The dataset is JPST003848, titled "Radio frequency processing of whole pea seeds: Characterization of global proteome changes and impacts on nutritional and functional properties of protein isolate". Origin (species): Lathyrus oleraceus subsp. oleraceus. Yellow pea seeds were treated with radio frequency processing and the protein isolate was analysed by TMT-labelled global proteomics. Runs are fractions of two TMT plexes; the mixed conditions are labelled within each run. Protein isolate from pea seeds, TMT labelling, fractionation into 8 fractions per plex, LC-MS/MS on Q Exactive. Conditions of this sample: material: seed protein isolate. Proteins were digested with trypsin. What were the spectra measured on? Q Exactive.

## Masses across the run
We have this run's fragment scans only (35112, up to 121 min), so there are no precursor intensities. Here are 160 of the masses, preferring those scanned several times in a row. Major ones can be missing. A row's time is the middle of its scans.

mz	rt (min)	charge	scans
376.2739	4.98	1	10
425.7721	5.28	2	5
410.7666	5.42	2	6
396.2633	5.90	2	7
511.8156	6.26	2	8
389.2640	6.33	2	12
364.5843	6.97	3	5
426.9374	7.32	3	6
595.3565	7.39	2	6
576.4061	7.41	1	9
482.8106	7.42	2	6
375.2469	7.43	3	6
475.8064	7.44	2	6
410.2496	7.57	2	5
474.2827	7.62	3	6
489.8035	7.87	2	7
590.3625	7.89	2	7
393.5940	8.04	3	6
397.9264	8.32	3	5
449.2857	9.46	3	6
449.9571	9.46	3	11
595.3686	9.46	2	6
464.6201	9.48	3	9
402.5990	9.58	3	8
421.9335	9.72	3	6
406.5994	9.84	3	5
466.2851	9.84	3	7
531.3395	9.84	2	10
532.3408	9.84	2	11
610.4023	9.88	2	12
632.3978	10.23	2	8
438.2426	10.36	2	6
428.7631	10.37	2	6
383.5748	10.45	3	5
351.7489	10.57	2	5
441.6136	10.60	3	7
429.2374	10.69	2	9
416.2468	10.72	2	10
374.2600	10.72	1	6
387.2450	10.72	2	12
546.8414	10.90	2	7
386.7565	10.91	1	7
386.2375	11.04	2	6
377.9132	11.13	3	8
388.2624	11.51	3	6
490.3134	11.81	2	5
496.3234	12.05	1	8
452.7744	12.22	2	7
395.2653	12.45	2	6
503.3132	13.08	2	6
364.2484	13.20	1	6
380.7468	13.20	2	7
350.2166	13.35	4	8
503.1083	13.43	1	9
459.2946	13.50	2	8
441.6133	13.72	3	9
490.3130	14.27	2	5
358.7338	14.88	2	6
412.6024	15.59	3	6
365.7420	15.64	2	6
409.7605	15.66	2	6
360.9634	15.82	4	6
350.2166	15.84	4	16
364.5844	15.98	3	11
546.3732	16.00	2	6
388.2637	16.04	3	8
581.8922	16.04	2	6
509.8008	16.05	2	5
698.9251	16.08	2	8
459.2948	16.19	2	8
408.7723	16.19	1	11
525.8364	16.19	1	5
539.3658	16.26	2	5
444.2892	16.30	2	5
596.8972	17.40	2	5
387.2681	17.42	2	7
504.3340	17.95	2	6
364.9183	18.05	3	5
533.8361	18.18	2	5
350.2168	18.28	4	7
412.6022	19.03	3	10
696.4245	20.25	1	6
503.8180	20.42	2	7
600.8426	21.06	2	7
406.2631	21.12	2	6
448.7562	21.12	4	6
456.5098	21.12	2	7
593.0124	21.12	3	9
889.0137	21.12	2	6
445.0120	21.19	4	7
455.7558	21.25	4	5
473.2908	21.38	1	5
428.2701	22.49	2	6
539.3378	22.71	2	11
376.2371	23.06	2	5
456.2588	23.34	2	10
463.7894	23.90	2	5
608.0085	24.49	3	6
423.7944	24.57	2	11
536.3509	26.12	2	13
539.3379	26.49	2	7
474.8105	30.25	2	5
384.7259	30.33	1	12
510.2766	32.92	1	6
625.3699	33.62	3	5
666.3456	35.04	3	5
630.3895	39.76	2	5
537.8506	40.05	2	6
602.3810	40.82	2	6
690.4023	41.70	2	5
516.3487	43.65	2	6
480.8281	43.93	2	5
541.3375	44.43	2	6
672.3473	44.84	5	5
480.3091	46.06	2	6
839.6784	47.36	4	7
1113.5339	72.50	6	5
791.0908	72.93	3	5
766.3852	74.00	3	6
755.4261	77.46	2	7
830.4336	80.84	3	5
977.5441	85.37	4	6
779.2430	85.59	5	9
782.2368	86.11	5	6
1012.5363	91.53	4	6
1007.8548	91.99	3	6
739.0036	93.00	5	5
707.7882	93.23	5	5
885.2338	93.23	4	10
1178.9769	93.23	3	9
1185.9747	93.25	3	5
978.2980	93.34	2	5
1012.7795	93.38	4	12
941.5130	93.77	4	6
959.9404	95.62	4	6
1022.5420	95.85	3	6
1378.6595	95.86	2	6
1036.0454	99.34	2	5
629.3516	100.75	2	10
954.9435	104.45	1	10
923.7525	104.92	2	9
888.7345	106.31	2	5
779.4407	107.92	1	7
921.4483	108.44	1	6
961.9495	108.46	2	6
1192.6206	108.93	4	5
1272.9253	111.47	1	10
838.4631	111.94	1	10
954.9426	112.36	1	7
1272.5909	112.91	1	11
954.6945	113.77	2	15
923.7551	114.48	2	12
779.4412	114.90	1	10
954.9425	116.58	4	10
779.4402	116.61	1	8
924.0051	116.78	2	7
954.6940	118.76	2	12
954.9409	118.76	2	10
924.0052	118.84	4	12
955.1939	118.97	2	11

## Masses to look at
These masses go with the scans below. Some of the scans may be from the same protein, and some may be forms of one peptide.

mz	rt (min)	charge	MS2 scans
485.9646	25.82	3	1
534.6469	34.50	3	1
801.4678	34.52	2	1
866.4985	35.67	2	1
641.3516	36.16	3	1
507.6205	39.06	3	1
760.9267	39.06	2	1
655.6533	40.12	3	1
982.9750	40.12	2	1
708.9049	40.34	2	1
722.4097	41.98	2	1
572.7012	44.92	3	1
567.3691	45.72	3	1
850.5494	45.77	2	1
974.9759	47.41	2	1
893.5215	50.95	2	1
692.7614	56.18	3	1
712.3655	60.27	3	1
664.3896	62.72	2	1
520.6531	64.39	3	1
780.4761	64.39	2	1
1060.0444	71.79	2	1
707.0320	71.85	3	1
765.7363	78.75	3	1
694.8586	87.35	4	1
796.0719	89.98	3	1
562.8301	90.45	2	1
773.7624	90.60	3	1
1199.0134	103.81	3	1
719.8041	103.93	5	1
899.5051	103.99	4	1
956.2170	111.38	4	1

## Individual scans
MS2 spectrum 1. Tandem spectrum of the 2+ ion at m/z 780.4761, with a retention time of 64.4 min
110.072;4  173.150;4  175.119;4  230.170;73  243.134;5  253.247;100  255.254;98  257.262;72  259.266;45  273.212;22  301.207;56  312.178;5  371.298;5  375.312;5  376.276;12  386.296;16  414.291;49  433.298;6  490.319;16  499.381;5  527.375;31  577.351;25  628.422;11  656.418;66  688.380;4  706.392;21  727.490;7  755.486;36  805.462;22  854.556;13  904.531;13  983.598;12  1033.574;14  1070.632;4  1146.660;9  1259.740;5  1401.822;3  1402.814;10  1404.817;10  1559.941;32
Labelled peaks: 376.276 = y1, 433.298 = y2, 490.319 = y3, 577.351 = y4, 706.392 = y5, 805.462 = y6, 904.531 = y7, 1033.574 = y8, 1146.660 = y9, 1259.740 = y10, 301.207 = b1, 414.291 = b2, 527.375 = b3, 656.418 = b4, 755.486 = b5, 854.556 = b6, 983.598 = b7, 1070.632 = b8, 688.380 = y5-H2O, 273.212 = a1, 386.296 = a2, 499.381 = a3, 628.422 = a4, 727.490 = a5, 1559.941 = precursor, 243.134 = internal LE, 230.170 = tag ion
Sequence: [+229.1629]-ALLEVVESGGK[+229.1629]
Reliability: very strong

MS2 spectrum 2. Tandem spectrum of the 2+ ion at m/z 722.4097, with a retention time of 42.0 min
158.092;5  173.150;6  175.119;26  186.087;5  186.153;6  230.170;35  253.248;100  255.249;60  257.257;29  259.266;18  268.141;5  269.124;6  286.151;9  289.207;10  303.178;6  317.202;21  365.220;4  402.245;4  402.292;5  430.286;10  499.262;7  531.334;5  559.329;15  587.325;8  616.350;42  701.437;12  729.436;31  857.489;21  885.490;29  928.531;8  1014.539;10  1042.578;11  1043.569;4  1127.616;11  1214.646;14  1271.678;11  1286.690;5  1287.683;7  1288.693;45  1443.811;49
Labelled peaks: 175.119 = y1, 303.178 = y2, 402.245 = y3, 587.325 = y5, 885.490 = y8, 1014.539 = y9, 1127.616 = y10, 317.202 = b1, 430.286 = b2, 559.329 = b3, 616.350 = b4, 729.436 = b5, 857.489 = b6, 928.531 = b7, 1042.578 = b8, 158.092 = y1-NH3, 286.151 = y2-NH3, 499.262 = y4-NH3, 289.207 = a1, 402.292 = a2, 531.334 = a3, 701.437 = a5, 1443.811 = precursor, 186.087 = internal AN, 230.170 = tag ion
Sequence: [+229.1629]-SLEGLQANVQR
Reliability: very strong

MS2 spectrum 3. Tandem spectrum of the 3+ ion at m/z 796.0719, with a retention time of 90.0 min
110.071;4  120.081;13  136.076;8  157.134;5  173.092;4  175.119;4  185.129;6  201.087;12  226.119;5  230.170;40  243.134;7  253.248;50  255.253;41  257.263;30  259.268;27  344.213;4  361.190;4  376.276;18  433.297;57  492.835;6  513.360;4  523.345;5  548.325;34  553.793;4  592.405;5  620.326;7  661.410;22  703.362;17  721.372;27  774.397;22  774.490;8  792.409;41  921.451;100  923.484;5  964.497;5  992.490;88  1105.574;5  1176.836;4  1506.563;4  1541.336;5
Labelled peaks: 376.276 = y1, 433.297 = y2, 548.325 = y3, 661.410 = y4, 774.490 = y5, 923.484 = y6, 620.326 = b3, 721.372 = b4, 792.409 = b5, 921.451 = b6, 992.490 = b7, 1105.574 = b8, 703.362 = b4-H2O, 774.397 = b5-H2O, 964.497 = a7, 157.134 = internal AL-CO, 173.092 = internal TA, 185.129 = internal AL, 201.087 = internal AE, 243.134 = internal LE, 120.081 = imm. F, 230.170 = tag ion
Sequence: [+229.1629]-FENTAEALEAASC[+45.9877]LIDGK[+229.1629]
Reliability: strong

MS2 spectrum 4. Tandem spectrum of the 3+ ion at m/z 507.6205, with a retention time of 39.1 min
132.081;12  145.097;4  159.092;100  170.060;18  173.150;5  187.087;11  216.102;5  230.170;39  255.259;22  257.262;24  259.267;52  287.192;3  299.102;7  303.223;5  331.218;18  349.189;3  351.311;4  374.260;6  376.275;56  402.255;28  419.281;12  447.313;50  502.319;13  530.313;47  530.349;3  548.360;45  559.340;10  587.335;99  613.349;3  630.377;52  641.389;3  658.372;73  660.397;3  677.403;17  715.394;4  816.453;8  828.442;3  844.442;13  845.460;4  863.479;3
Labelled peaks: 376.275 = y1, 447.313 = y2, 548.360 = y3, 677.403 = y4, 863.479 = y5, 331.218 = b1, 402.255 = b2, 530.313 = b3, 587.335 = b4, 658.372 = b5, 530.349 = y3-H2O, 303.223 = a1, 374.260 = a2, 502.319 = a3, 559.340 = a4, 630.377 = a5, 159.092 = imm. W, 230.170 = tag ion
Sequence: [+229.1629]-TAQGAWETAK[+229.1629]
Reliability: very strong

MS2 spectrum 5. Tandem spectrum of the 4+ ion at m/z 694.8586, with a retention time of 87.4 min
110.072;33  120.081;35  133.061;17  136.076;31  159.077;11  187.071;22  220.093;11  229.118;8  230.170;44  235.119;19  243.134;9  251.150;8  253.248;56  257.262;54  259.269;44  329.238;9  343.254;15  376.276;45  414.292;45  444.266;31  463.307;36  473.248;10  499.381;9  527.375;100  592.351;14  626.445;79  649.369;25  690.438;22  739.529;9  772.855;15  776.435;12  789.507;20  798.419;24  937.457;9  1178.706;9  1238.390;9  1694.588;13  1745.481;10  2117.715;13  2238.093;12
Labelled peaks: 376.276 = y1, 463.307 = y2, 592.351 = y3, 649.369 = y4, 329.238 = b1, 444.266 = b2, 798.419 = b5, 772.855 = b11²⁺, 110.072 = imm. H, 120.081 = imm. F, 230.170 = tag ion
Sequence: [+229.1629]-VDPQEFEAC[+45.9877]IHLSQAALGESK[+229.1629]
Reliability: strong

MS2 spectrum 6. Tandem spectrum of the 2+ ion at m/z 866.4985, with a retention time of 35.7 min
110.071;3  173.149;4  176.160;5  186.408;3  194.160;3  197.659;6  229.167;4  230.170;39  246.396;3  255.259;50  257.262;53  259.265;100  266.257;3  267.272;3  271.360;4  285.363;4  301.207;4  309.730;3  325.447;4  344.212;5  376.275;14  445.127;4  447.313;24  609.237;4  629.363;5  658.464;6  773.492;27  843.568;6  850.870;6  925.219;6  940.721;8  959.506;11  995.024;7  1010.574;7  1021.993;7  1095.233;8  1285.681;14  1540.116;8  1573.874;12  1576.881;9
Labelled peaks: 376.275 = y1, 447.313 = y2, 959.506 = y6, 301.207 = b1, 658.464 = b2, 773.492 = b3, 1285.681 = b7, 230.170 = tag ion
Sequence: [+229.1629]-AK[+229.1629]DYAYDAK[+229.1629]
Reliability: strong

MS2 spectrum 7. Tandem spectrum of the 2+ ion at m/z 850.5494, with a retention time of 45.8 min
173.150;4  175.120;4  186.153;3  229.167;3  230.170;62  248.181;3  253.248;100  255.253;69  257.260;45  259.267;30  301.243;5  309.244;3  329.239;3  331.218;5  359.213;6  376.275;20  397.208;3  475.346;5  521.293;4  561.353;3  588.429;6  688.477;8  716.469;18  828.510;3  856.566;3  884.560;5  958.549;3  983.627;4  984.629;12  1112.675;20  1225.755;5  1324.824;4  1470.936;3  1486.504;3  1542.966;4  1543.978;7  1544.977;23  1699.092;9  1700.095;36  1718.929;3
Labelled peaks: 376.275 = y1, 475.346 = y2, 588.429 = y3, 984.629 = y7, 359.213 = b1, 716.469 = b2, 884.560 = b4, 983.627 = b5, 1112.675 = b6, 1225.755 = b7, 1324.824 = b8, 331.218 = a1, 688.477 = a2, 856.566 = a4, 1700.095 = precursor, 397.208 = internal PAVE, 230.170 = tag ion
Sequence: [+229.1629]-EK[+229.1629]PAVELVK[+229.1629]
Reliability: very strong

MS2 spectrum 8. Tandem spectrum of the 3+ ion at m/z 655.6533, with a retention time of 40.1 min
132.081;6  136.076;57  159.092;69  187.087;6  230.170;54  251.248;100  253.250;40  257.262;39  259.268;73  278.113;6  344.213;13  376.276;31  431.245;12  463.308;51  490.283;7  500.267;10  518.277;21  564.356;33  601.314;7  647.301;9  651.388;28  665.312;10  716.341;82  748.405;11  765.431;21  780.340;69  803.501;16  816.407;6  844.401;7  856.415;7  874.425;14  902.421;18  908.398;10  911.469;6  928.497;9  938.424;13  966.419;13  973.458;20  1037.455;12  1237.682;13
Labelled peaks: 376.276 = y1, 463.308 = y2, 564.356 = y3, 651.388 = y4, 765.431 = y5, 928.497 = y6, 500.267 = y7²⁺, 344.213 = b1, 431.245 = b2, 518.277 = b3, 665.312 = b4, 780.340 = b5, 966.419 = b6, 1037.455 = b7, 748.405 = y5-NH3, 911.469 = y6-NH3, 601.314 = b4-CH4SO, 647.301 = b4-H2O, 716.341 = b5-CH4SO, 902.421 = b6-CH4SO, 973.458 = b7-CH4SO, 490.283 = a3, 938.424 = a6, 278.113 = internal YN, 136.076 = imm. Y, 159.092 = imm. W, 230.170 = tag ion
Sequence: [+229.1629]-NSSM[+15.9949]DWAYNSTSK[+229.1629]
Reliability: very strong

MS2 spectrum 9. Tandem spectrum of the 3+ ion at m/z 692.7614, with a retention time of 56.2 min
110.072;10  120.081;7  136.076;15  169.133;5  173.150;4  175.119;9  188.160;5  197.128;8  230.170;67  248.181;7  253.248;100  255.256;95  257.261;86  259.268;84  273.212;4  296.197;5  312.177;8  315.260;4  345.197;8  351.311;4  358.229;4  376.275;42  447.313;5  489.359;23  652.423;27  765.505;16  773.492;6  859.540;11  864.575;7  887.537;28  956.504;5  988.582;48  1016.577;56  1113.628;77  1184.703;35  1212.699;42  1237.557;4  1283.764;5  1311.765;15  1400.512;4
Labelled peaks: 376.275 = y1, 489.359 = y2, 652.423 = y3, 765.505 = y4, 864.575 = y5, 345.197 = b1, 773.492 = b3, 887.537 = b4, 1016.577 = b5, 1113.628 = b6, 1212.699 = b7, 1311.765 = b8, 859.540 = a4, 988.582 = a5, 1184.703 = a7, 1283.764 = a8, 296.197 = internal PVV, 136.076 = imm. Y, 230.170 = tag ion
Sequence: [+229.1629]-DK[+229.1629]ANEPVVIYLK[+229.1629]
Reliability: very strong

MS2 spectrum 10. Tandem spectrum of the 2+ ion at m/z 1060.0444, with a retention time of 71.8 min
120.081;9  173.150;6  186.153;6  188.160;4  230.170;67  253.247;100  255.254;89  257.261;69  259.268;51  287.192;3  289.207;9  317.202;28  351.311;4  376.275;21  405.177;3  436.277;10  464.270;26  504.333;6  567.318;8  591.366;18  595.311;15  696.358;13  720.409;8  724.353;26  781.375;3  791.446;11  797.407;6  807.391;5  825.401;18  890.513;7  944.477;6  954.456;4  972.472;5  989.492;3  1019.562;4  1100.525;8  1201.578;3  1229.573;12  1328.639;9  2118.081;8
Labelled peaks: 376.275 = y1, 504.333 = y2, 591.366 = y3, 720.409 = y4, 791.446 = y5, 890.513 = y6, 1019.562 = y7, 317.202 = b1, 464.270 = b2, 595.311 = b3, 724.353 = b4, 825.401 = b5, 972.472 = b6, 1100.525 = b7, 1229.573 = b8, 1328.639 = b9, 807.391 = b5-H2O, 954.456 = b6-H2O, 289.207 = a1, 436.277 = a2, 567.318 = a3, 696.358 = a4, 797.407 = a5, 944.477 = a6, 1201.578 = a8, 405.177 = internal FQE, 120.081 = imm. F, 230.170 = tag ion
Sequence: [+229.1629]-SFMETFQEVAESQK[+229.1629]
Reliability: very strong

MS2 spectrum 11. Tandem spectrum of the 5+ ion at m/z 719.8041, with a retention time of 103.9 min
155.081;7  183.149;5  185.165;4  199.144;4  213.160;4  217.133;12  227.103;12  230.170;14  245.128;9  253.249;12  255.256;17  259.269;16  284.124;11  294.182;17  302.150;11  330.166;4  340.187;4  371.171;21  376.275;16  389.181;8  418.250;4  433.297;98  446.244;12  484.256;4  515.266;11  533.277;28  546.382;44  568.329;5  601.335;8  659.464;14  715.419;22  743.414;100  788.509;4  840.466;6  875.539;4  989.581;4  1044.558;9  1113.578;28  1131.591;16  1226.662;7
Labelled peaks: 376.275 = y1, 433.297 = y2, 546.382 = y3, 659.464 = y4, 788.509 = y5, 875.539 = y6, 989.581 = y7, 446.244 = b2, 533.277 = b3, 743.414 = b5, 840.466 = b6, 1044.558 = b8, 1131.591 = b9, 515.266 = b3-H2O, 1113.578 = b9-H2O, 1226.662 = b10-H2O, 418.250 = a2, 715.419 = a5, 155.081 = internal GP, 185.165 = internal IV-CO, 199.144 = internal VV, 213.160 = internal IV, 217.133 = internal PF-CO, 227.103 = internal PE, 245.128 = internal PF, 284.124 = internal GPE, 302.150 = internal PFG, 330.166 = internal SEL, 340.187 = internal PEL, 389.181 = internal PFGS, 601.335 = internal PFGSIV, 230.170 = tag ion
Sequence: [+229.1629]-SESPLPFGSIVVLEDPLTVGPELNSELIGK[+229.1629]
Reliability: strong

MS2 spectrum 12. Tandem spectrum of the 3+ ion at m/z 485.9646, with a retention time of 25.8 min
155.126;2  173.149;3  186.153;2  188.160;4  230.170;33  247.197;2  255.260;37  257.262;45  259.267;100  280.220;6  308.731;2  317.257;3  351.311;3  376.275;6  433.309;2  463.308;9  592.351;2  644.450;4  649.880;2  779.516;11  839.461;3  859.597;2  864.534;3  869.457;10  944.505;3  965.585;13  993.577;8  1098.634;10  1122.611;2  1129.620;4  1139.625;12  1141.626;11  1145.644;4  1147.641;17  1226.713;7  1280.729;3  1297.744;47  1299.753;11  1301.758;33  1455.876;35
Labelled peaks: 376.275 = y1, 463.308 = y2, 592.351 = y3, 869.457 = y6, 644.450 = b2, 864.534 = b4, 993.577 = b5, 779.516 = a3, 965.585 = a5, 1455.876 = precursor, 230.170 = tag ion
Sequence: [+229.1629]-K[+229.1629]GYGESK[+229.1629]
Reliability: strong

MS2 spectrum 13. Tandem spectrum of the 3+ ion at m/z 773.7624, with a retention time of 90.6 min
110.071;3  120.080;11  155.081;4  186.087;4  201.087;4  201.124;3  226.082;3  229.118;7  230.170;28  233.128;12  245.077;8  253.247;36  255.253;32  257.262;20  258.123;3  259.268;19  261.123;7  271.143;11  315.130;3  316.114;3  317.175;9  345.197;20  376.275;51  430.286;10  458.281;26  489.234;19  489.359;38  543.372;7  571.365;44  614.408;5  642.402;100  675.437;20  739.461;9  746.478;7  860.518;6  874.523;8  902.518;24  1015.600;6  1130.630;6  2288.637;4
Labelled peaks: 376.275 = y1, 489.359 = y2, 675.437 = y3, 746.478 = y4, 860.518 = y5, 345.197 = b1, 458.281 = b2, 571.365 = b3, 642.402 = b4, 739.461 = b5, 902.518 = b6, 1015.600 = b7, 1130.630 = b8, 430.286 = a2, 543.372 = a3, 614.408 = a4, 874.523 = a6, 186.087 = internal NA, 201.087 = internal EA, 201.124 = internal LD-CO, 229.118 = internal LD, 233.128 = internal PY-CO, 245.077 = internal DE, 258.123 = internal AW, 261.123 = internal PY, 315.130 = internal AEN, 316.114 = internal DEA, 489.234 = internal PYLD, 230.170 = tag ion
Sequence: [+229.1629]-DILAPYLDEAENAWLK[+229.1629]
Reliability: very strong

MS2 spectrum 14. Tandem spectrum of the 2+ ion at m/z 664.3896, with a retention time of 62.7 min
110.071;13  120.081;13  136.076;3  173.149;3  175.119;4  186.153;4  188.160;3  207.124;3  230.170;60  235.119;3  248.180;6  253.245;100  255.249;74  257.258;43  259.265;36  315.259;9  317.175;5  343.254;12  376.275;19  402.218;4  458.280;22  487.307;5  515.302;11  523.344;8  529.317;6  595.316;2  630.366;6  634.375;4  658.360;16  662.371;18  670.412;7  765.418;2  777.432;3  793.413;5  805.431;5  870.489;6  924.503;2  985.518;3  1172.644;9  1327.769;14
Labelled peaks: 376.275 = y1, 523.344 = y2, 670.412 = y3, 870.489 = y5, 985.518 = y6, 343.254 = b1, 458.280 = b2, 529.317 = b3, 658.360 = b4, 805.431 = b5, 315.259 = a1, 630.366 = a4, 777.432 = a5, 1327.769 = precursor, 120.081 = imm. F, 230.170 = tag ion
Sequence: [+229.1629]-IDAEFFK[+229.1629]
Reliability: very strong

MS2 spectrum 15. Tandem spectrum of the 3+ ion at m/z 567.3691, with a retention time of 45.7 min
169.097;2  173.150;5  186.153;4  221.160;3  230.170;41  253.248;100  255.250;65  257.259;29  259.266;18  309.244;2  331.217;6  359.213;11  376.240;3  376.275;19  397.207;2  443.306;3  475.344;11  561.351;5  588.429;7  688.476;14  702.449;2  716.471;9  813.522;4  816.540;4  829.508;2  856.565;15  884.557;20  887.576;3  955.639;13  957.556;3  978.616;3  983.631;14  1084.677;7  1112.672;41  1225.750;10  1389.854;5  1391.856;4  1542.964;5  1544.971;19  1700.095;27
The same neutral mass as scan 7, in a different charge state and at about the same time. The peaks in common include scan 7's b2, b4, b5, b6, b7, y1, y2 and y3.
Labelled peaks: 376.275 = y1, 475.344 = y2, 588.429 = y3, 816.540 = y5, 887.576 = y6, 359.213 = b1, 716.471 = b2, 813.522 = b3, 884.557 = b4, 983.631 = b5, 1112.672 = b6, 1225.750 = b7, 331.217 = a1, 688.476 = a2, 856.565 = a4, 955.639 = a5, 1084.677 = a6, 1700.095 = precursor, 397.207 = internal PAVE, 230.170 = tag ion
Sequence: [+229.1629]-EK[+229.1629]PAVELVK[+229.1629]
Reliability: very strong

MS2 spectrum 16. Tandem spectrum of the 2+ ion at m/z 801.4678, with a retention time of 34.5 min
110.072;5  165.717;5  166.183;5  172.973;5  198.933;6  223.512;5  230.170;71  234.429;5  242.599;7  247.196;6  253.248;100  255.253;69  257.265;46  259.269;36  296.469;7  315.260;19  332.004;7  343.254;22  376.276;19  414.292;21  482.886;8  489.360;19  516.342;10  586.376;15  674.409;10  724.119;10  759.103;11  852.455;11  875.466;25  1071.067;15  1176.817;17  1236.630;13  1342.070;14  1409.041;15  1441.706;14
Labelled peaks: 376.276 = y1, 489.360 = y2, 343.254 = b1, 414.292 = b2, 586.376 = b4, 875.466 = b7, 315.260 = a1, 110.072 = imm. H, 230.170 = tag ion
Sequence: [+229.1629]-LATASSDHTIK[+229.1629]
Reliability: very strong

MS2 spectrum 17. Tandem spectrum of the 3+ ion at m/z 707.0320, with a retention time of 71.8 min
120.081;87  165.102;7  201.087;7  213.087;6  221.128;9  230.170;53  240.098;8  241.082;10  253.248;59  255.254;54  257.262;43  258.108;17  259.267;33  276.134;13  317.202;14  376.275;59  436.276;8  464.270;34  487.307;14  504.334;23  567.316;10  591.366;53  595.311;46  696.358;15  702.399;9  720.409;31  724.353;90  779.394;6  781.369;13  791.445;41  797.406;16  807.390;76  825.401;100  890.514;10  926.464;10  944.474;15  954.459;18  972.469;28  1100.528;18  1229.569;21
The same neutral mass as scan 10, in a different charge state and at about the same time. Recurring here: scan 10's b7, b8, y1, y2, y3, y4, y5 and y6.
Labelled peaks: 376.275 = y1, 504.334 = y2, 591.366 = y3, 720.409 = y4, 791.445 = y5, 890.514 = y6, 317.202 = b1, 464.270 = b2, 595.311 = b3, 724.353 = b4, 825.401 = b5, 972.469 = b6, 1100.528 = b7, 1229.569 = b8, 487.307 = y2-NH3, 702.399 = y4-H2O, 807.390 = b5-H2O, 954.459 = b6-H2O, 436.276 = a2, 567.316 = a3, 696.358 = a4, 797.406 = a5, 944.474 = a6, 201.087 = internal AE, 240.098 = internal QE-H2O, 258.108 = internal QE, 276.134 = internal FQ, 120.081 = imm. F, 230.170 = tag ion
Sequence: [+229.1629]-SFMETFQEVAESQK[+229.1629]
Reliability: very strong

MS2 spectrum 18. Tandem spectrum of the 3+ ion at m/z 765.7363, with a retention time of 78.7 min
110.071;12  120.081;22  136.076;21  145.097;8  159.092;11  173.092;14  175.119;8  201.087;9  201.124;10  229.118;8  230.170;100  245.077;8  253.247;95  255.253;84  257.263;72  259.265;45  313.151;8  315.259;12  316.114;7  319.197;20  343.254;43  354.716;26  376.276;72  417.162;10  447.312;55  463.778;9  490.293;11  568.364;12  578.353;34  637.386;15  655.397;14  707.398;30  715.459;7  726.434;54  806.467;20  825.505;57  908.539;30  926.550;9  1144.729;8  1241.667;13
Labelled peaks: 376.276 = y1, 447.312 = y2, 578.353 = y3, 707.398 = y4, 806.467 = y5, 343.254 = b1, 568.364 = b3, 655.397 = b4, 726.434 = b5, 825.505 = b6, 926.550 = b7, 1241.667 = b10, 637.386 = b4-H2O, 908.539 = b7-H2O, 315.259 = a1, 145.097 = internal TA-CO, 173.092 = internal TA, 201.087 = internal AE, 201.124 = internal VT, 229.118 = internal VE, 245.077 = internal ED, 313.151 = internal PQS, 316.114 = internal AED, 417.162 = internal TAED, 230.170 = tag ion
Sequence: [+229.1629]-LPQSAVTAEDC[+45.9877]VVEMAK[+229.1629]
Reliability: strong

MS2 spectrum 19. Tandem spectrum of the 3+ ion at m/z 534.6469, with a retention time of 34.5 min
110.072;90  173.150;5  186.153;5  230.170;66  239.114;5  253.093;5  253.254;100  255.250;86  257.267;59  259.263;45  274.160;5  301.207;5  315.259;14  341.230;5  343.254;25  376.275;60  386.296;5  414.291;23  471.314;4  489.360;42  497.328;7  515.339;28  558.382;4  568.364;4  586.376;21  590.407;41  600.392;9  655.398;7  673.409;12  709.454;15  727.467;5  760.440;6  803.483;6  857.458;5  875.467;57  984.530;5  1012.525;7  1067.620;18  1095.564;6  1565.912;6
The same neutral mass as scan 16, at another charge and at about the same time. The peaks in common include scan 16's b1, b2, b4, b7, y1 and y2.
Labelled peaks: 376.275 = y1, 489.360 = y2, 590.407 = y3, 727.467 = y4, 343.254 = b1, 414.291 = b2, 515.339 = b3, 586.376 = b4, 673.409 = b5, 760.440 = b6, 875.467 = b7, 1012.525 = b8, 709.454 = y4-H2O, 497.328 = b3-H2O, 568.364 = b4-H2O, 655.398 = b5-H2O, 857.458 = b7-H2O, 1095.564 = b9-H2O, 315.259 = a1, 386.296 = a2, 558.382 = a4, 984.530 = a8, 239.114 = internal HT, 253.093 = internal DH, 110.072 = imm. H, 230.170 = tag ion
Sequence: [+229.1629]-LATASSDHTIK[+229.1629]
Reliability: very strong

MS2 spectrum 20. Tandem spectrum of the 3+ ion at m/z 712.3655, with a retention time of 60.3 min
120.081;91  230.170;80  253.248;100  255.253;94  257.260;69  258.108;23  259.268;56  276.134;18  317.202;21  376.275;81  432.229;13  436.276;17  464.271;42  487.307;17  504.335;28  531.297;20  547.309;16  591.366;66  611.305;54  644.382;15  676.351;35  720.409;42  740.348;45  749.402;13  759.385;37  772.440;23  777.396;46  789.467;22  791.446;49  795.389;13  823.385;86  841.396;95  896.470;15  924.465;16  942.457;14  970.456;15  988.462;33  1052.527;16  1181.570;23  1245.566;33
Relative to scan 10, this peptide measures about 16.00 Da heavier. Shared peaks include that scan's b1, b2, y1, y2, y3, y4 and y5. Shifted by that mass: scan 10's b3 to 611.305, b4 to 740.348, b5 to 841.396, b6 to 988.462, b8 to 1245.566.
Labelled peaks: 376.275 = y1, 504.335 = y2, 591.366 = y3, 720.409 = y4, 791.446 = y5, 317.202 = b1, 464.271 = b2, 611.305 = b3, 740.348 = b4, 841.396 = b5, 988.462 = b6, 1245.566 = b8, 487.307 = y2-NH3, 547.309 = b3-CH4SO, 676.351 = b4-CH4SO, 777.396 = b5-CH4SO, 823.385 = b5-H2O, 924.465 = b6-CH4SO, 970.456 = b6-H2O, 1052.527 = b7-CH4SO, 1181.570 = b8-CH4SO, 436.276 = a2, 258.108 = internal QE, 276.134 = internal FQ, 120.081 = imm. F, 230.170 = tag ion
Sequence: [+229.1629]-SFM[+15.9949]ETFQEVAESQK[+229.1629]
Reliability: very strong

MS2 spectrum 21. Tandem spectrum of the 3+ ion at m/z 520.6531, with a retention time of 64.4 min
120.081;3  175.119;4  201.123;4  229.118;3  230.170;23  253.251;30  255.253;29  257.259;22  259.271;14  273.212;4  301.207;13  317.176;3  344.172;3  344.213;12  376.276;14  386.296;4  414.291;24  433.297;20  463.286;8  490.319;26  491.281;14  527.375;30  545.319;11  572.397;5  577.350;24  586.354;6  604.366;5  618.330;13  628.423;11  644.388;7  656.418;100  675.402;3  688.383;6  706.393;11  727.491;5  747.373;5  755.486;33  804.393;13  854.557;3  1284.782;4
Same neutral mass as scan 1, at another charge and at about the same time. The peaks in common include scan 1's b4, b5, b6, y1, y2, y3, y4 and y5.
Labelled peaks: 376.276 = y1, 433.297 = y2, 490.319 = y3, 577.350 = y4, 706.393 = y5, 301.207 = b1, 414.291 = b2, 527.375 = b3, 656.418 = b4, 755.486 = b5, 854.557 = b6, 688.383 = y5-H2O, 273.212 = a1, 386.296 = a2, 628.423 = a4, 727.491 = a5, 201.123 = internal EV-CO, 229.118 = internal EV, 230.170 = tag ion
Sequence: [+229.1629]-ALLEVVESGGK[+229.1629]
Reliability: very strong
Probably mixed in: [+229.1629]-TTADEGLVALWR (3+), giving 175.119 = y1, 545.319 = y4, 618.330 = b4, 644.388 = y5, 747.373 = b5, 804.393 = b6

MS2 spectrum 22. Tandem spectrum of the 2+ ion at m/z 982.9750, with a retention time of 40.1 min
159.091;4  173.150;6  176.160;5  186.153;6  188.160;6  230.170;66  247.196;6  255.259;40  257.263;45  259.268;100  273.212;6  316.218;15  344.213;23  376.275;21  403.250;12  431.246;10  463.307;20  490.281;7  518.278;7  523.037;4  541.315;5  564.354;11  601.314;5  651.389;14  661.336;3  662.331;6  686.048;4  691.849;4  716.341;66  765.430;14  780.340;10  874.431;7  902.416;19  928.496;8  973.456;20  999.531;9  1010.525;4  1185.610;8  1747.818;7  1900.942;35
The same neutral mass as scan 8, at another charge and at about the same time. Shared peaks include that scan's b3, b5, y1, y2, y3, y4, y5 and y6.
Labelled peaks: 376.275 = y1, 463.307 = y2, 564.354 = y3, 651.389 = y4, 765.430 = y5, 928.496 = y6, 999.531 = y7, 1185.610 = y8, 344.213 = b1, 431.246 = b2, 518.278 = b3, 780.340 = b5, 601.314 = b4-CH4SO, 716.341 = b5-CH4SO, 902.416 = b6-CH4SO, 973.456 = b7-CH4SO, 316.218 = a1, 403.250 = a2, 490.281 = a3, 159.091 = imm. W, 230.170 = tag ion
Sequence: [+229.1629]-NSSM[+15.9949]DWAYNSTSK[+229.1629]
Reliability: very strong

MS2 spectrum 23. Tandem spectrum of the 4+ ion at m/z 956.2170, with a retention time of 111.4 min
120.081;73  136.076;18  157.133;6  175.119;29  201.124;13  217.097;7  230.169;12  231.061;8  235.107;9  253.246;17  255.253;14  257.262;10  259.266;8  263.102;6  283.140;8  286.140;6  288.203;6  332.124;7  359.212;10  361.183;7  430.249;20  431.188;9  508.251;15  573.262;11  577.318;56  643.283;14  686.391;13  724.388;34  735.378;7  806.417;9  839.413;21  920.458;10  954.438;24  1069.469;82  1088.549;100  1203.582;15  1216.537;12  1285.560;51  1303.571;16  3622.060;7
Labelled peaks: 175.119 = y1, 361.183 = y3, 508.251 = y4, 735.378 = y6, 806.417 = y7, 920.458 = y8, 1088.549 = y10, 1203.582 = y11, 359.212 = b1, 430.249 = b2, 577.318 = b3, 724.388 = b4, 839.413 = b5, 954.438 = b6, 1069.469 = b7, 1216.537 = b8, 1303.571 = b9, 1285.560 = b9-H2O, 201.124 = internal SL, 217.097 = internal FS-H2O, 231.061 = internal DD, 235.107 = internal FS, 263.102 = internal FD, 283.140 = internal PAN, 286.140 = internal AVD, 120.081 = imm. F, 136.076 = imm. Y, 230.169 = tag ion
Sequence: [+229.1629]-EAFFDDDFSLAVDLYSQAIELDPANANLFADR
Reliability: very strong

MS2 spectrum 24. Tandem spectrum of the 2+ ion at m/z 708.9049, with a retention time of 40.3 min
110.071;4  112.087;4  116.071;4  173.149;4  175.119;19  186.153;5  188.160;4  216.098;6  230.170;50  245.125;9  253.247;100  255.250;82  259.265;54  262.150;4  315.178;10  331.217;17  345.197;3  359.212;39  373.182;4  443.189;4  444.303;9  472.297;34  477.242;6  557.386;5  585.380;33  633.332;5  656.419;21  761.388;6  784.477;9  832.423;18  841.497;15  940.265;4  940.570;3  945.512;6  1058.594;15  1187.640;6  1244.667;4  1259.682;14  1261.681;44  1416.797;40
Labelled peaks: 175.119 = y1, 262.150 = y2, 477.242 = y4, 633.332 = y6, 761.388 = y7, 832.423 = y8, 945.512 = y9, 1058.594 = y10, 359.212 = b1, 472.297 = b2, 585.380 = b3, 656.419 = b4, 784.477 = b5, 841.497 = b6, 940.570 = b7, 245.125 = y2-NH3, 373.182 = y3-NH3, 331.217 = a1, 444.303 = a2, 557.386 = a3, 1416.797 = precursor, 112.087 = imm. R-NH3, 230.170 = tag ion
Sequence: [+229.1629]-ELLAQGVSQSR
Reliability: very strong

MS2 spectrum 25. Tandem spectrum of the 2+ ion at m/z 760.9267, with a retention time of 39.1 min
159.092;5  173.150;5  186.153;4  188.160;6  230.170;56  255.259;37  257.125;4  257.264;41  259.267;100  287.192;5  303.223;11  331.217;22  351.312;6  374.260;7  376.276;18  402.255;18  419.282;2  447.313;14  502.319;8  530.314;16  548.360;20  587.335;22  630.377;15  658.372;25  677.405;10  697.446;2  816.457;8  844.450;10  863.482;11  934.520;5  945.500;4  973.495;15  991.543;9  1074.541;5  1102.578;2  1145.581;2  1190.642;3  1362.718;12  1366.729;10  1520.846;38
Same neutral mass as scan 4, at another charge and at about the same time. Recurring here: that scan's b3, b4, b5, y1, y2, y3, y4 and y5.
Labelled peaks: 376.276 = y1, 447.313 = y2, 548.360 = y3, 677.405 = y4, 863.482 = y5, 934.520 = y6, 991.543 = y7, 1190.642 = y9, 331.217 = b1, 402.255 = b2, 530.314 = b3, 587.335 = b4, 658.372 = b5, 844.450 = b6, 973.495 = b7, 1074.541 = b8, 1145.581 = b9, 1102.578 = y8-NH3, 303.223 = a1, 374.260 = a2, 502.319 = a3, 630.377 = a5, 816.457 = a6, 945.500 = a7, 1520.846 = precursor, 257.125 = internal AQG, 159.092 = imm. W, 230.170 = tag ion
Sequence: [+229.1629]-TAQGAWETAK[+229.1629]
Reliability: very strong

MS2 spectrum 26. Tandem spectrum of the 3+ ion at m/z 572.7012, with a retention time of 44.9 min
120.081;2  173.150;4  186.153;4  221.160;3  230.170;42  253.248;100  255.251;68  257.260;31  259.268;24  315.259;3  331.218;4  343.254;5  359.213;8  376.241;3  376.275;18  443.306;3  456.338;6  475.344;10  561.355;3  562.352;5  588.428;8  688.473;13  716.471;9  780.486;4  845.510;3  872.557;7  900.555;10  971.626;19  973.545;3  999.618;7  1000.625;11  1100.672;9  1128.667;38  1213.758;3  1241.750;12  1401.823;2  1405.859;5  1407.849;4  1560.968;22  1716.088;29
Labelled peaks: 376.275 = y1, 475.344 = y2, 588.428 = y3, 1000.625 = y7, 359.213 = b1, 716.471 = b2, 900.555 = b4, 999.618 = b5, 1128.667 = b6, 1241.750 = b7, 331.218 = a1, 688.473 = a2, 872.557 = a4, 971.626 = a5, 1100.672 = a6, 1213.758 = a7, 1716.088 = precursor, 230.170 = tag ion
Sequence: [+229.1629]-EK[+229.1629]PSVELVK[+229.1629]
Reliability: very strong

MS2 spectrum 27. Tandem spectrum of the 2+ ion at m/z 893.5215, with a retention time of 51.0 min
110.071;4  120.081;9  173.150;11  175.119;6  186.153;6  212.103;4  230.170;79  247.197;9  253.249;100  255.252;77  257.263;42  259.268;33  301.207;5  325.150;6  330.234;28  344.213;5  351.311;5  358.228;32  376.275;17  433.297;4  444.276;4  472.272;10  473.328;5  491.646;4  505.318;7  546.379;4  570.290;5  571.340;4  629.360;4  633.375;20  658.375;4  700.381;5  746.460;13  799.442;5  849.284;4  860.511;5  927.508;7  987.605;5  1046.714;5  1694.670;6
Labelled peaks: 376.275 = y1, 505.318 = y2, 633.375 = y4, 746.460 = y5, 987.605 = y7, 358.228 = b1, 700.381 = b5, 799.442 = b6, 927.508 = b7, 629.360 = y10-NH3²⁺, 330.234 = a1, 570.290 = internal PGSTVQ, 230.170 = tag ion
Sequence: [+229.1629]-QPGSTVQILGAEK[+229.1629]
Reliability: strong

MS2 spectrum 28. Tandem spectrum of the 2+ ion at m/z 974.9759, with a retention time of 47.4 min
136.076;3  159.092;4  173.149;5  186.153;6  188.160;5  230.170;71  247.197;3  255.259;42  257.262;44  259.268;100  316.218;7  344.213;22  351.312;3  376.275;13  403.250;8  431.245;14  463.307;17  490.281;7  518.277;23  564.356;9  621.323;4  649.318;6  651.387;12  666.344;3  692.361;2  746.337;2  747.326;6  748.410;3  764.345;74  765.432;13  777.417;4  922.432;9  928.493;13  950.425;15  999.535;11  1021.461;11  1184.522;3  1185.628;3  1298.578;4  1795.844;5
Compared with scan 22, this peptide measures about 16.00 Da lighter. Shared peaks include that scan's b3, y1, y2, y3, y4, y5, y6 and y7. Moved by the same mass: that scan's b5 to 764.345.
Labelled peaks: 376.275 = y1, 463.307 = y2, 564.356 = y3, 651.387 = y4, 765.432 = y5, 928.493 = y6, 999.535 = y7, 344.213 = b1, 431.245 = b2, 518.277 = b3, 649.318 = b4, 764.345 = b5, 950.425 = b6, 1021.461 = b7, 1184.522 = b8, 1298.578 = b9, 748.410 = y5-NH3, 746.337 = b5-H2O, 747.326 = b5-NH3, 316.218 = a1, 403.250 = a2, 490.281 = a3, 621.323 = a4, 922.432 = a6, 136.076 = imm. Y, 159.092 = imm. W, 230.170 = tag ion
Sequence: [+229.1629]-NSSMDWAYNSTSK[+229.1629]
Reliability: very strong

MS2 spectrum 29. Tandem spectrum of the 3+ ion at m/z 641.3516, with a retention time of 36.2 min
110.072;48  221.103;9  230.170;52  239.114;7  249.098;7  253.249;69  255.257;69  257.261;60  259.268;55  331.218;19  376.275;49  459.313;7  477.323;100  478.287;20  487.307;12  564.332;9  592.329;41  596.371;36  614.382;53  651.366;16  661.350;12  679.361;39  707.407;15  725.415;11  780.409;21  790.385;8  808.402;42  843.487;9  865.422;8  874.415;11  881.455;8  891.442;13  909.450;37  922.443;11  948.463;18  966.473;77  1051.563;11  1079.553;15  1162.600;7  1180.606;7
Labelled peaks: 376.275 = y1, 477.323 = y2, 614.382 = y3, 843.487 = y5, 331.218 = b1, 478.287 = b2, 592.329 = b3, 679.361 = b4, 808.402 = b5, 909.450 = b6, 966.473 = b7, 1079.553 = b8, 1180.606 = b9, 459.313 = y2-H2O, 596.371 = y3-H2O, 725.415 = y4-NH3, 661.350 = b4-H2O, 891.442 = b6-H2O, 948.463 = b7-H2O, 1162.600 = b9-H2O, 564.332 = a3, 651.366 = a4, 780.409 = a5, 881.455 = a6, 1051.563 = a8, 221.103 = internal HT-H2O, 239.114 = internal HT, 110.072 = imm. H, 230.170 = tag ion
Sequence: [+229.1629]-TFNSETGLTQHTK[+229.1629]
Reliability: very strong

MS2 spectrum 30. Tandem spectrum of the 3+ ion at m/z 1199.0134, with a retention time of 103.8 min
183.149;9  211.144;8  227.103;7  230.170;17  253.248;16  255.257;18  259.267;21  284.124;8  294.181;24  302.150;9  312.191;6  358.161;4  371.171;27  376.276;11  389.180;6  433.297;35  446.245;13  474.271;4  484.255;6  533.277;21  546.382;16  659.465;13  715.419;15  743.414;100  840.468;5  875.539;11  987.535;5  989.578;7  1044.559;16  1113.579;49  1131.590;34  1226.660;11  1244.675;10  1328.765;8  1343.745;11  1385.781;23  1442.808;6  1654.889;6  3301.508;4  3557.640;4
The same neutral mass as scan 11, in a different charge state and at about the same time. Shared peaks include that scan's b8, b9, y1, y2, y3, y4, y6 and y7.
Labelled peaks: 376.276 = y1, 433.297 = y2, 546.382 = y3, 659.465 = y4, 875.539 = y6, 989.578 = y7, 1328.765 = y10, 1385.781 = y11, 446.245 = b2, 533.277 = b3, 743.414 = b5, 840.468 = b6, 987.535 = b7, 1044.559 = b8, 1131.590 = b9, 1244.675 = b10, 1343.745 = b11, 1442.808 = b12, 1113.579 = b9-H2O, 1226.660 = b10-H2O, 715.419 = a5, 183.149 = internal PL-CO, 211.144 = internal PL, 227.103 = internal PE, 284.124 = internal GPE, 294.181 = internal PLT-H2O, 302.150 = internal PFG, 312.191 = internal PLT, 358.161 = internal LED, 389.180 = internal PFGS, 230.170 = tag ion
Sequence: [+229.1629]-SESPLPFGSIVVLEDPLTVGPELNSELIGK[+229.1629]
Reliability: strong

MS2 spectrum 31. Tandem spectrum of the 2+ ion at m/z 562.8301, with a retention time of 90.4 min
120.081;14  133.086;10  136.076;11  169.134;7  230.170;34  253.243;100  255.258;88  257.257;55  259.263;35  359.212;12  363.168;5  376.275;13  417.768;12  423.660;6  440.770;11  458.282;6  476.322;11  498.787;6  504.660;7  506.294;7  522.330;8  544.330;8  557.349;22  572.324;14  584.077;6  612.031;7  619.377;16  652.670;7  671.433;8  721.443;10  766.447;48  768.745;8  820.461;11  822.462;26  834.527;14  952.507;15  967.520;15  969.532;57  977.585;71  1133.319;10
Labelled peaks: none made
Sequence: no peptide assigned

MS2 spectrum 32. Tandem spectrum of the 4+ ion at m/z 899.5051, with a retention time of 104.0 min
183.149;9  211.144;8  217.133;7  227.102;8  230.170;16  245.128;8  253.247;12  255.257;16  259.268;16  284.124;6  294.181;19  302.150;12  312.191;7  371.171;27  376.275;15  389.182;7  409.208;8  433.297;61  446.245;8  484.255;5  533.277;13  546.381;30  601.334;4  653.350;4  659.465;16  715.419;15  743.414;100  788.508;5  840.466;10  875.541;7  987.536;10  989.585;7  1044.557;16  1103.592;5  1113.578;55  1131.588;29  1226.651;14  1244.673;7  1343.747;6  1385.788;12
The same neutral mass as scan 11, in a different charge state and at about the same time. The peaks in common include that scan's b9, y1, y2, y3, y4, y5, y6 and y7.
Labelled peaks: 376.275 = y1, 433.297 = y2, 546.381 = y3, 659.465 = y4, 788.508 = y5, 875.541 = y6, 989.585 = y7, 1385.788 = y11, 446.245 = b2, 533.277 = b3, 743.414 = b5, 840.466 = b6, 987.536 = b7, 1044.557 = b8, 1131.588 = b9, 1244.673 = b10, 1343.747 = b11, 1113.578 = b9-H2O, 1226.651 = b10-H2O, 715.419 = a5, 1103.592 = a9, 183.149 = internal PL-CO, 211.144 = internal PL, 217.133 = internal PF-CO, 227.102 = internal PE, 245.128 = internal PF, 284.124 = internal GPE, 294.181 = internal PLT-H2O, 302.150 = internal PFG, 312.191 = internal PLT, 389.182 = internal PFGS, 601.334 = internal PFGSIV, 230.170 = tag ion
Sequence: [+229.1629]-SESPLPFGSIVVLEDPLTVGPELNSELIGK[+229.1629]
Reliability: very strong

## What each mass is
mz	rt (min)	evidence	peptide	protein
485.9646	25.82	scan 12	[+229.1629]-K[+229.1629]GYGESK[+229.1629]	Uncharacterized protein (A0A9D5BQR4)
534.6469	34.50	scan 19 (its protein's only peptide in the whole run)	[+229.1629]-LATASSDHTIK[+229.1629]	Protein transport protein S13 B (A0A9D5B7R5) (rests on one peptide)
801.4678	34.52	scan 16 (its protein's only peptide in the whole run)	[+229.1629]-LATASSDHTIK[+229.1629]	Protein transport protein S13 B (A0A9D5B7R5) (rests on one peptide)
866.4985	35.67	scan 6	[+229.1629]-AK[+229.1629]DYAYDAK[+229.1629]	Uncharacterized protein (A0A9D5BQR4)
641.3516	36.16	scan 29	[+229.1629]-TFNSETGLTQHTK[+229.1629]	C2H2-type domain-containing protein (A0A9D4X1F1)
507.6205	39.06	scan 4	[+229.1629]-TAQGAWETAK[+229.1629]	Uncharacterized protein (A0A9D5BQR4)
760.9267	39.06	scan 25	[+229.1629]-TAQGAWETAK[+229.1629]	Uncharacterized protein (A0A9D5BQR4)
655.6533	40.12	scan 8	[+229.1629]-NSSM[+15.9949]DWAYNSTSK[+229.1629]	Uncharacterized protein (A0A9D5BQR4)
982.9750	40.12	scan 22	[+229.1629]-NSSM[+15.9949]DWAYNSTSK[+229.1629]	Uncharacterized protein (A0A9D5BQR4)
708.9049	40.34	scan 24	[+229.1629]-ELLAQGVSQSR	Eukaryotic translation initiation factor 3 subunit C (A0A9D5BS69)
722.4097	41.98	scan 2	[+229.1629]-SLEGLQANVQR	60S ribosomal protein L13 (A0A9D4VZG3)
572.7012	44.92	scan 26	[+229.1629]-EK[+229.1629]PSVELVK[+229.1629]	a variant or close relative of 60S ribosomal protein L13 (A0A9D4VZG3)
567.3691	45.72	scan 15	[+229.1629]-EK[+229.1629]PAVELVK[+229.1629]	60S ribosomal protein L13 (A0A9D4VZG3)
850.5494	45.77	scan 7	[+229.1629]-EK[+229.1629]PAVELVK[+229.1629]	60S ribosomal protein L13 (A0A9D4VZG3)
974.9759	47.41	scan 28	[+229.1629]-NSSMDWAYNSTSK[+229.1629]	Uncharacterized protein (A0A9D5BQR4)
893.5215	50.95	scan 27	[+229.1629]-QPGSTVQILGAEK[+229.1629]	Nucleolar protein 5-1 (A0A9D5B8V1)
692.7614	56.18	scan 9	[+229.1629]-DK[+229.1629]ANEPVVIYLK[+229.1629]	C2H2-type domain-containing protein (A0A9D4X1F1)
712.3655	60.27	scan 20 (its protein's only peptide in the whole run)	[+229.1629]-SFM[+15.9949]ETFQEVAESQK[+229.1629]	Ran-binding protein 1 c (A0A9D4WEG6) (rests on one peptide)
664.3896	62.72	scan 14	[+229.1629]-IDAEFFK[+229.1629]	Eukaryotic translation initiation factor 3 subunit C (A0A9D5BS69)
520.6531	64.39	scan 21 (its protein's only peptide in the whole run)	[+229.1629]-ALLEVVESGGK[+229.1629]	Proteasome subunit alpha type (A0A9D5AU69) (rests on one peptide)
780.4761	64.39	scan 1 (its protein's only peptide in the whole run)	[+229.1629]-ALLEVVESGGK[+229.1629]	Proteasome subunit alpha type (A0A9D5AU69) (rests on one peptide)
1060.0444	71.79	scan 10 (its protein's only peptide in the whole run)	[+229.1629]-SFMETFQEVAESQK[+229.1629]	Ran-binding protein 1 c (A0A9D4WEG6) (rests on one peptide)
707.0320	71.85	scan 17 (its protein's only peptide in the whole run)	[+229.1629]-SFMETFQEVAESQK[+229.1629]	Ran-binding protein 1 c (A0A9D4WEG6) (rests on one peptide)
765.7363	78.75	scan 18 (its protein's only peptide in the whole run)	[+229.1629]-LPQSAVTAEDC[+45.9877]VVEMAK[+229.1629]	UDP-arabinopyranose mutase (A0A9D5B3S8) (rests on one peptide)
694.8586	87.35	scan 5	[+229.1629]-VDPQEFEAC[+45.9877]IHLSQAALGESK[+229.1629]	C2H2-type domain-containing protein (A0A9D4X1F1)
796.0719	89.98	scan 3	[+229.1629]-FENTAEALEAASC[+45.9877]LIDGK[+229.1629]	Nucleolar protein 5-1 (A0A9D5B8V1)
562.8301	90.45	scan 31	not assigned	-
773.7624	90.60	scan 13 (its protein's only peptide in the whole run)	[+229.1629]-DILAPYLDEAENAWLK[+229.1629]	Xaa-Pro aminopeptidase (A0A9D5BD02) (rests on one peptide)
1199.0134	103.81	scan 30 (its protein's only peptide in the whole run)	[+229.1629]-SESPLPFGSIVVLEDPLTVGPELNSELIGK[+229.1629]	Dirigent protein (A0A9D4XSX2) (rests on one peptide)
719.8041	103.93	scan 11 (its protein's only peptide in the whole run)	[+229.1629]-SESPLPFGSIVVLEDPLTVGPELNSELIGK[+229.1629]	Dirigent protein (A0A9D4XSX2) (rests on one peptide)
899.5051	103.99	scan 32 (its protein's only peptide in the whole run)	[+229.1629]-SESPLPFGSIVVLEDPLTVGPELNSELIGK[+229.1629]	Dirigent protein (A0A9D4XSX2) (rests on one peptide)
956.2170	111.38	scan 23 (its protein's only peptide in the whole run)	[+229.1629]-EAFFDDDFSLAVDLYSQAIELDPANANLFADR	Protein SGT1 homolog (A0A9D5BD51) (rests on one peptide)

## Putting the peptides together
- Scans 2, 7, 15 and 26: 3 peptides of 60S ribosomal protein L13 (KIW84_060211, A0A9D4VZG3) or of its close relatives.
- Scans 3 and 27: 2 peptides of Nucleolar protein 5-1 (KIW84_025342, A0A9D5B8V1). These scans cover residues 99-116 and 358-370 of its 609 residues.
- Scans 4, 6, 8, 12, 22, 25 and 28: 4 peptides of Uncharacterized protein (KIW84_015425, A0A9D5BQR4). These scans cover residues 57-69, 152-160, 290-299 and 337-343 of its 363 residues.
- Scans 5, 9 and 29: 3 peptides of C2H2-type domain-containing protein (KIW84_057156, A0A9D4X1F1). These scans cover residues 16-36, 38-49 and 288-300 of its 306 residues.
- Scans 14 and 24: 2 peptides of Eukaryotic translation initiation factor 3 subunit C (KIW84_015904, A0A9D5BS69). These scans cover residues 377-383 and 592-602 of its 929 residues.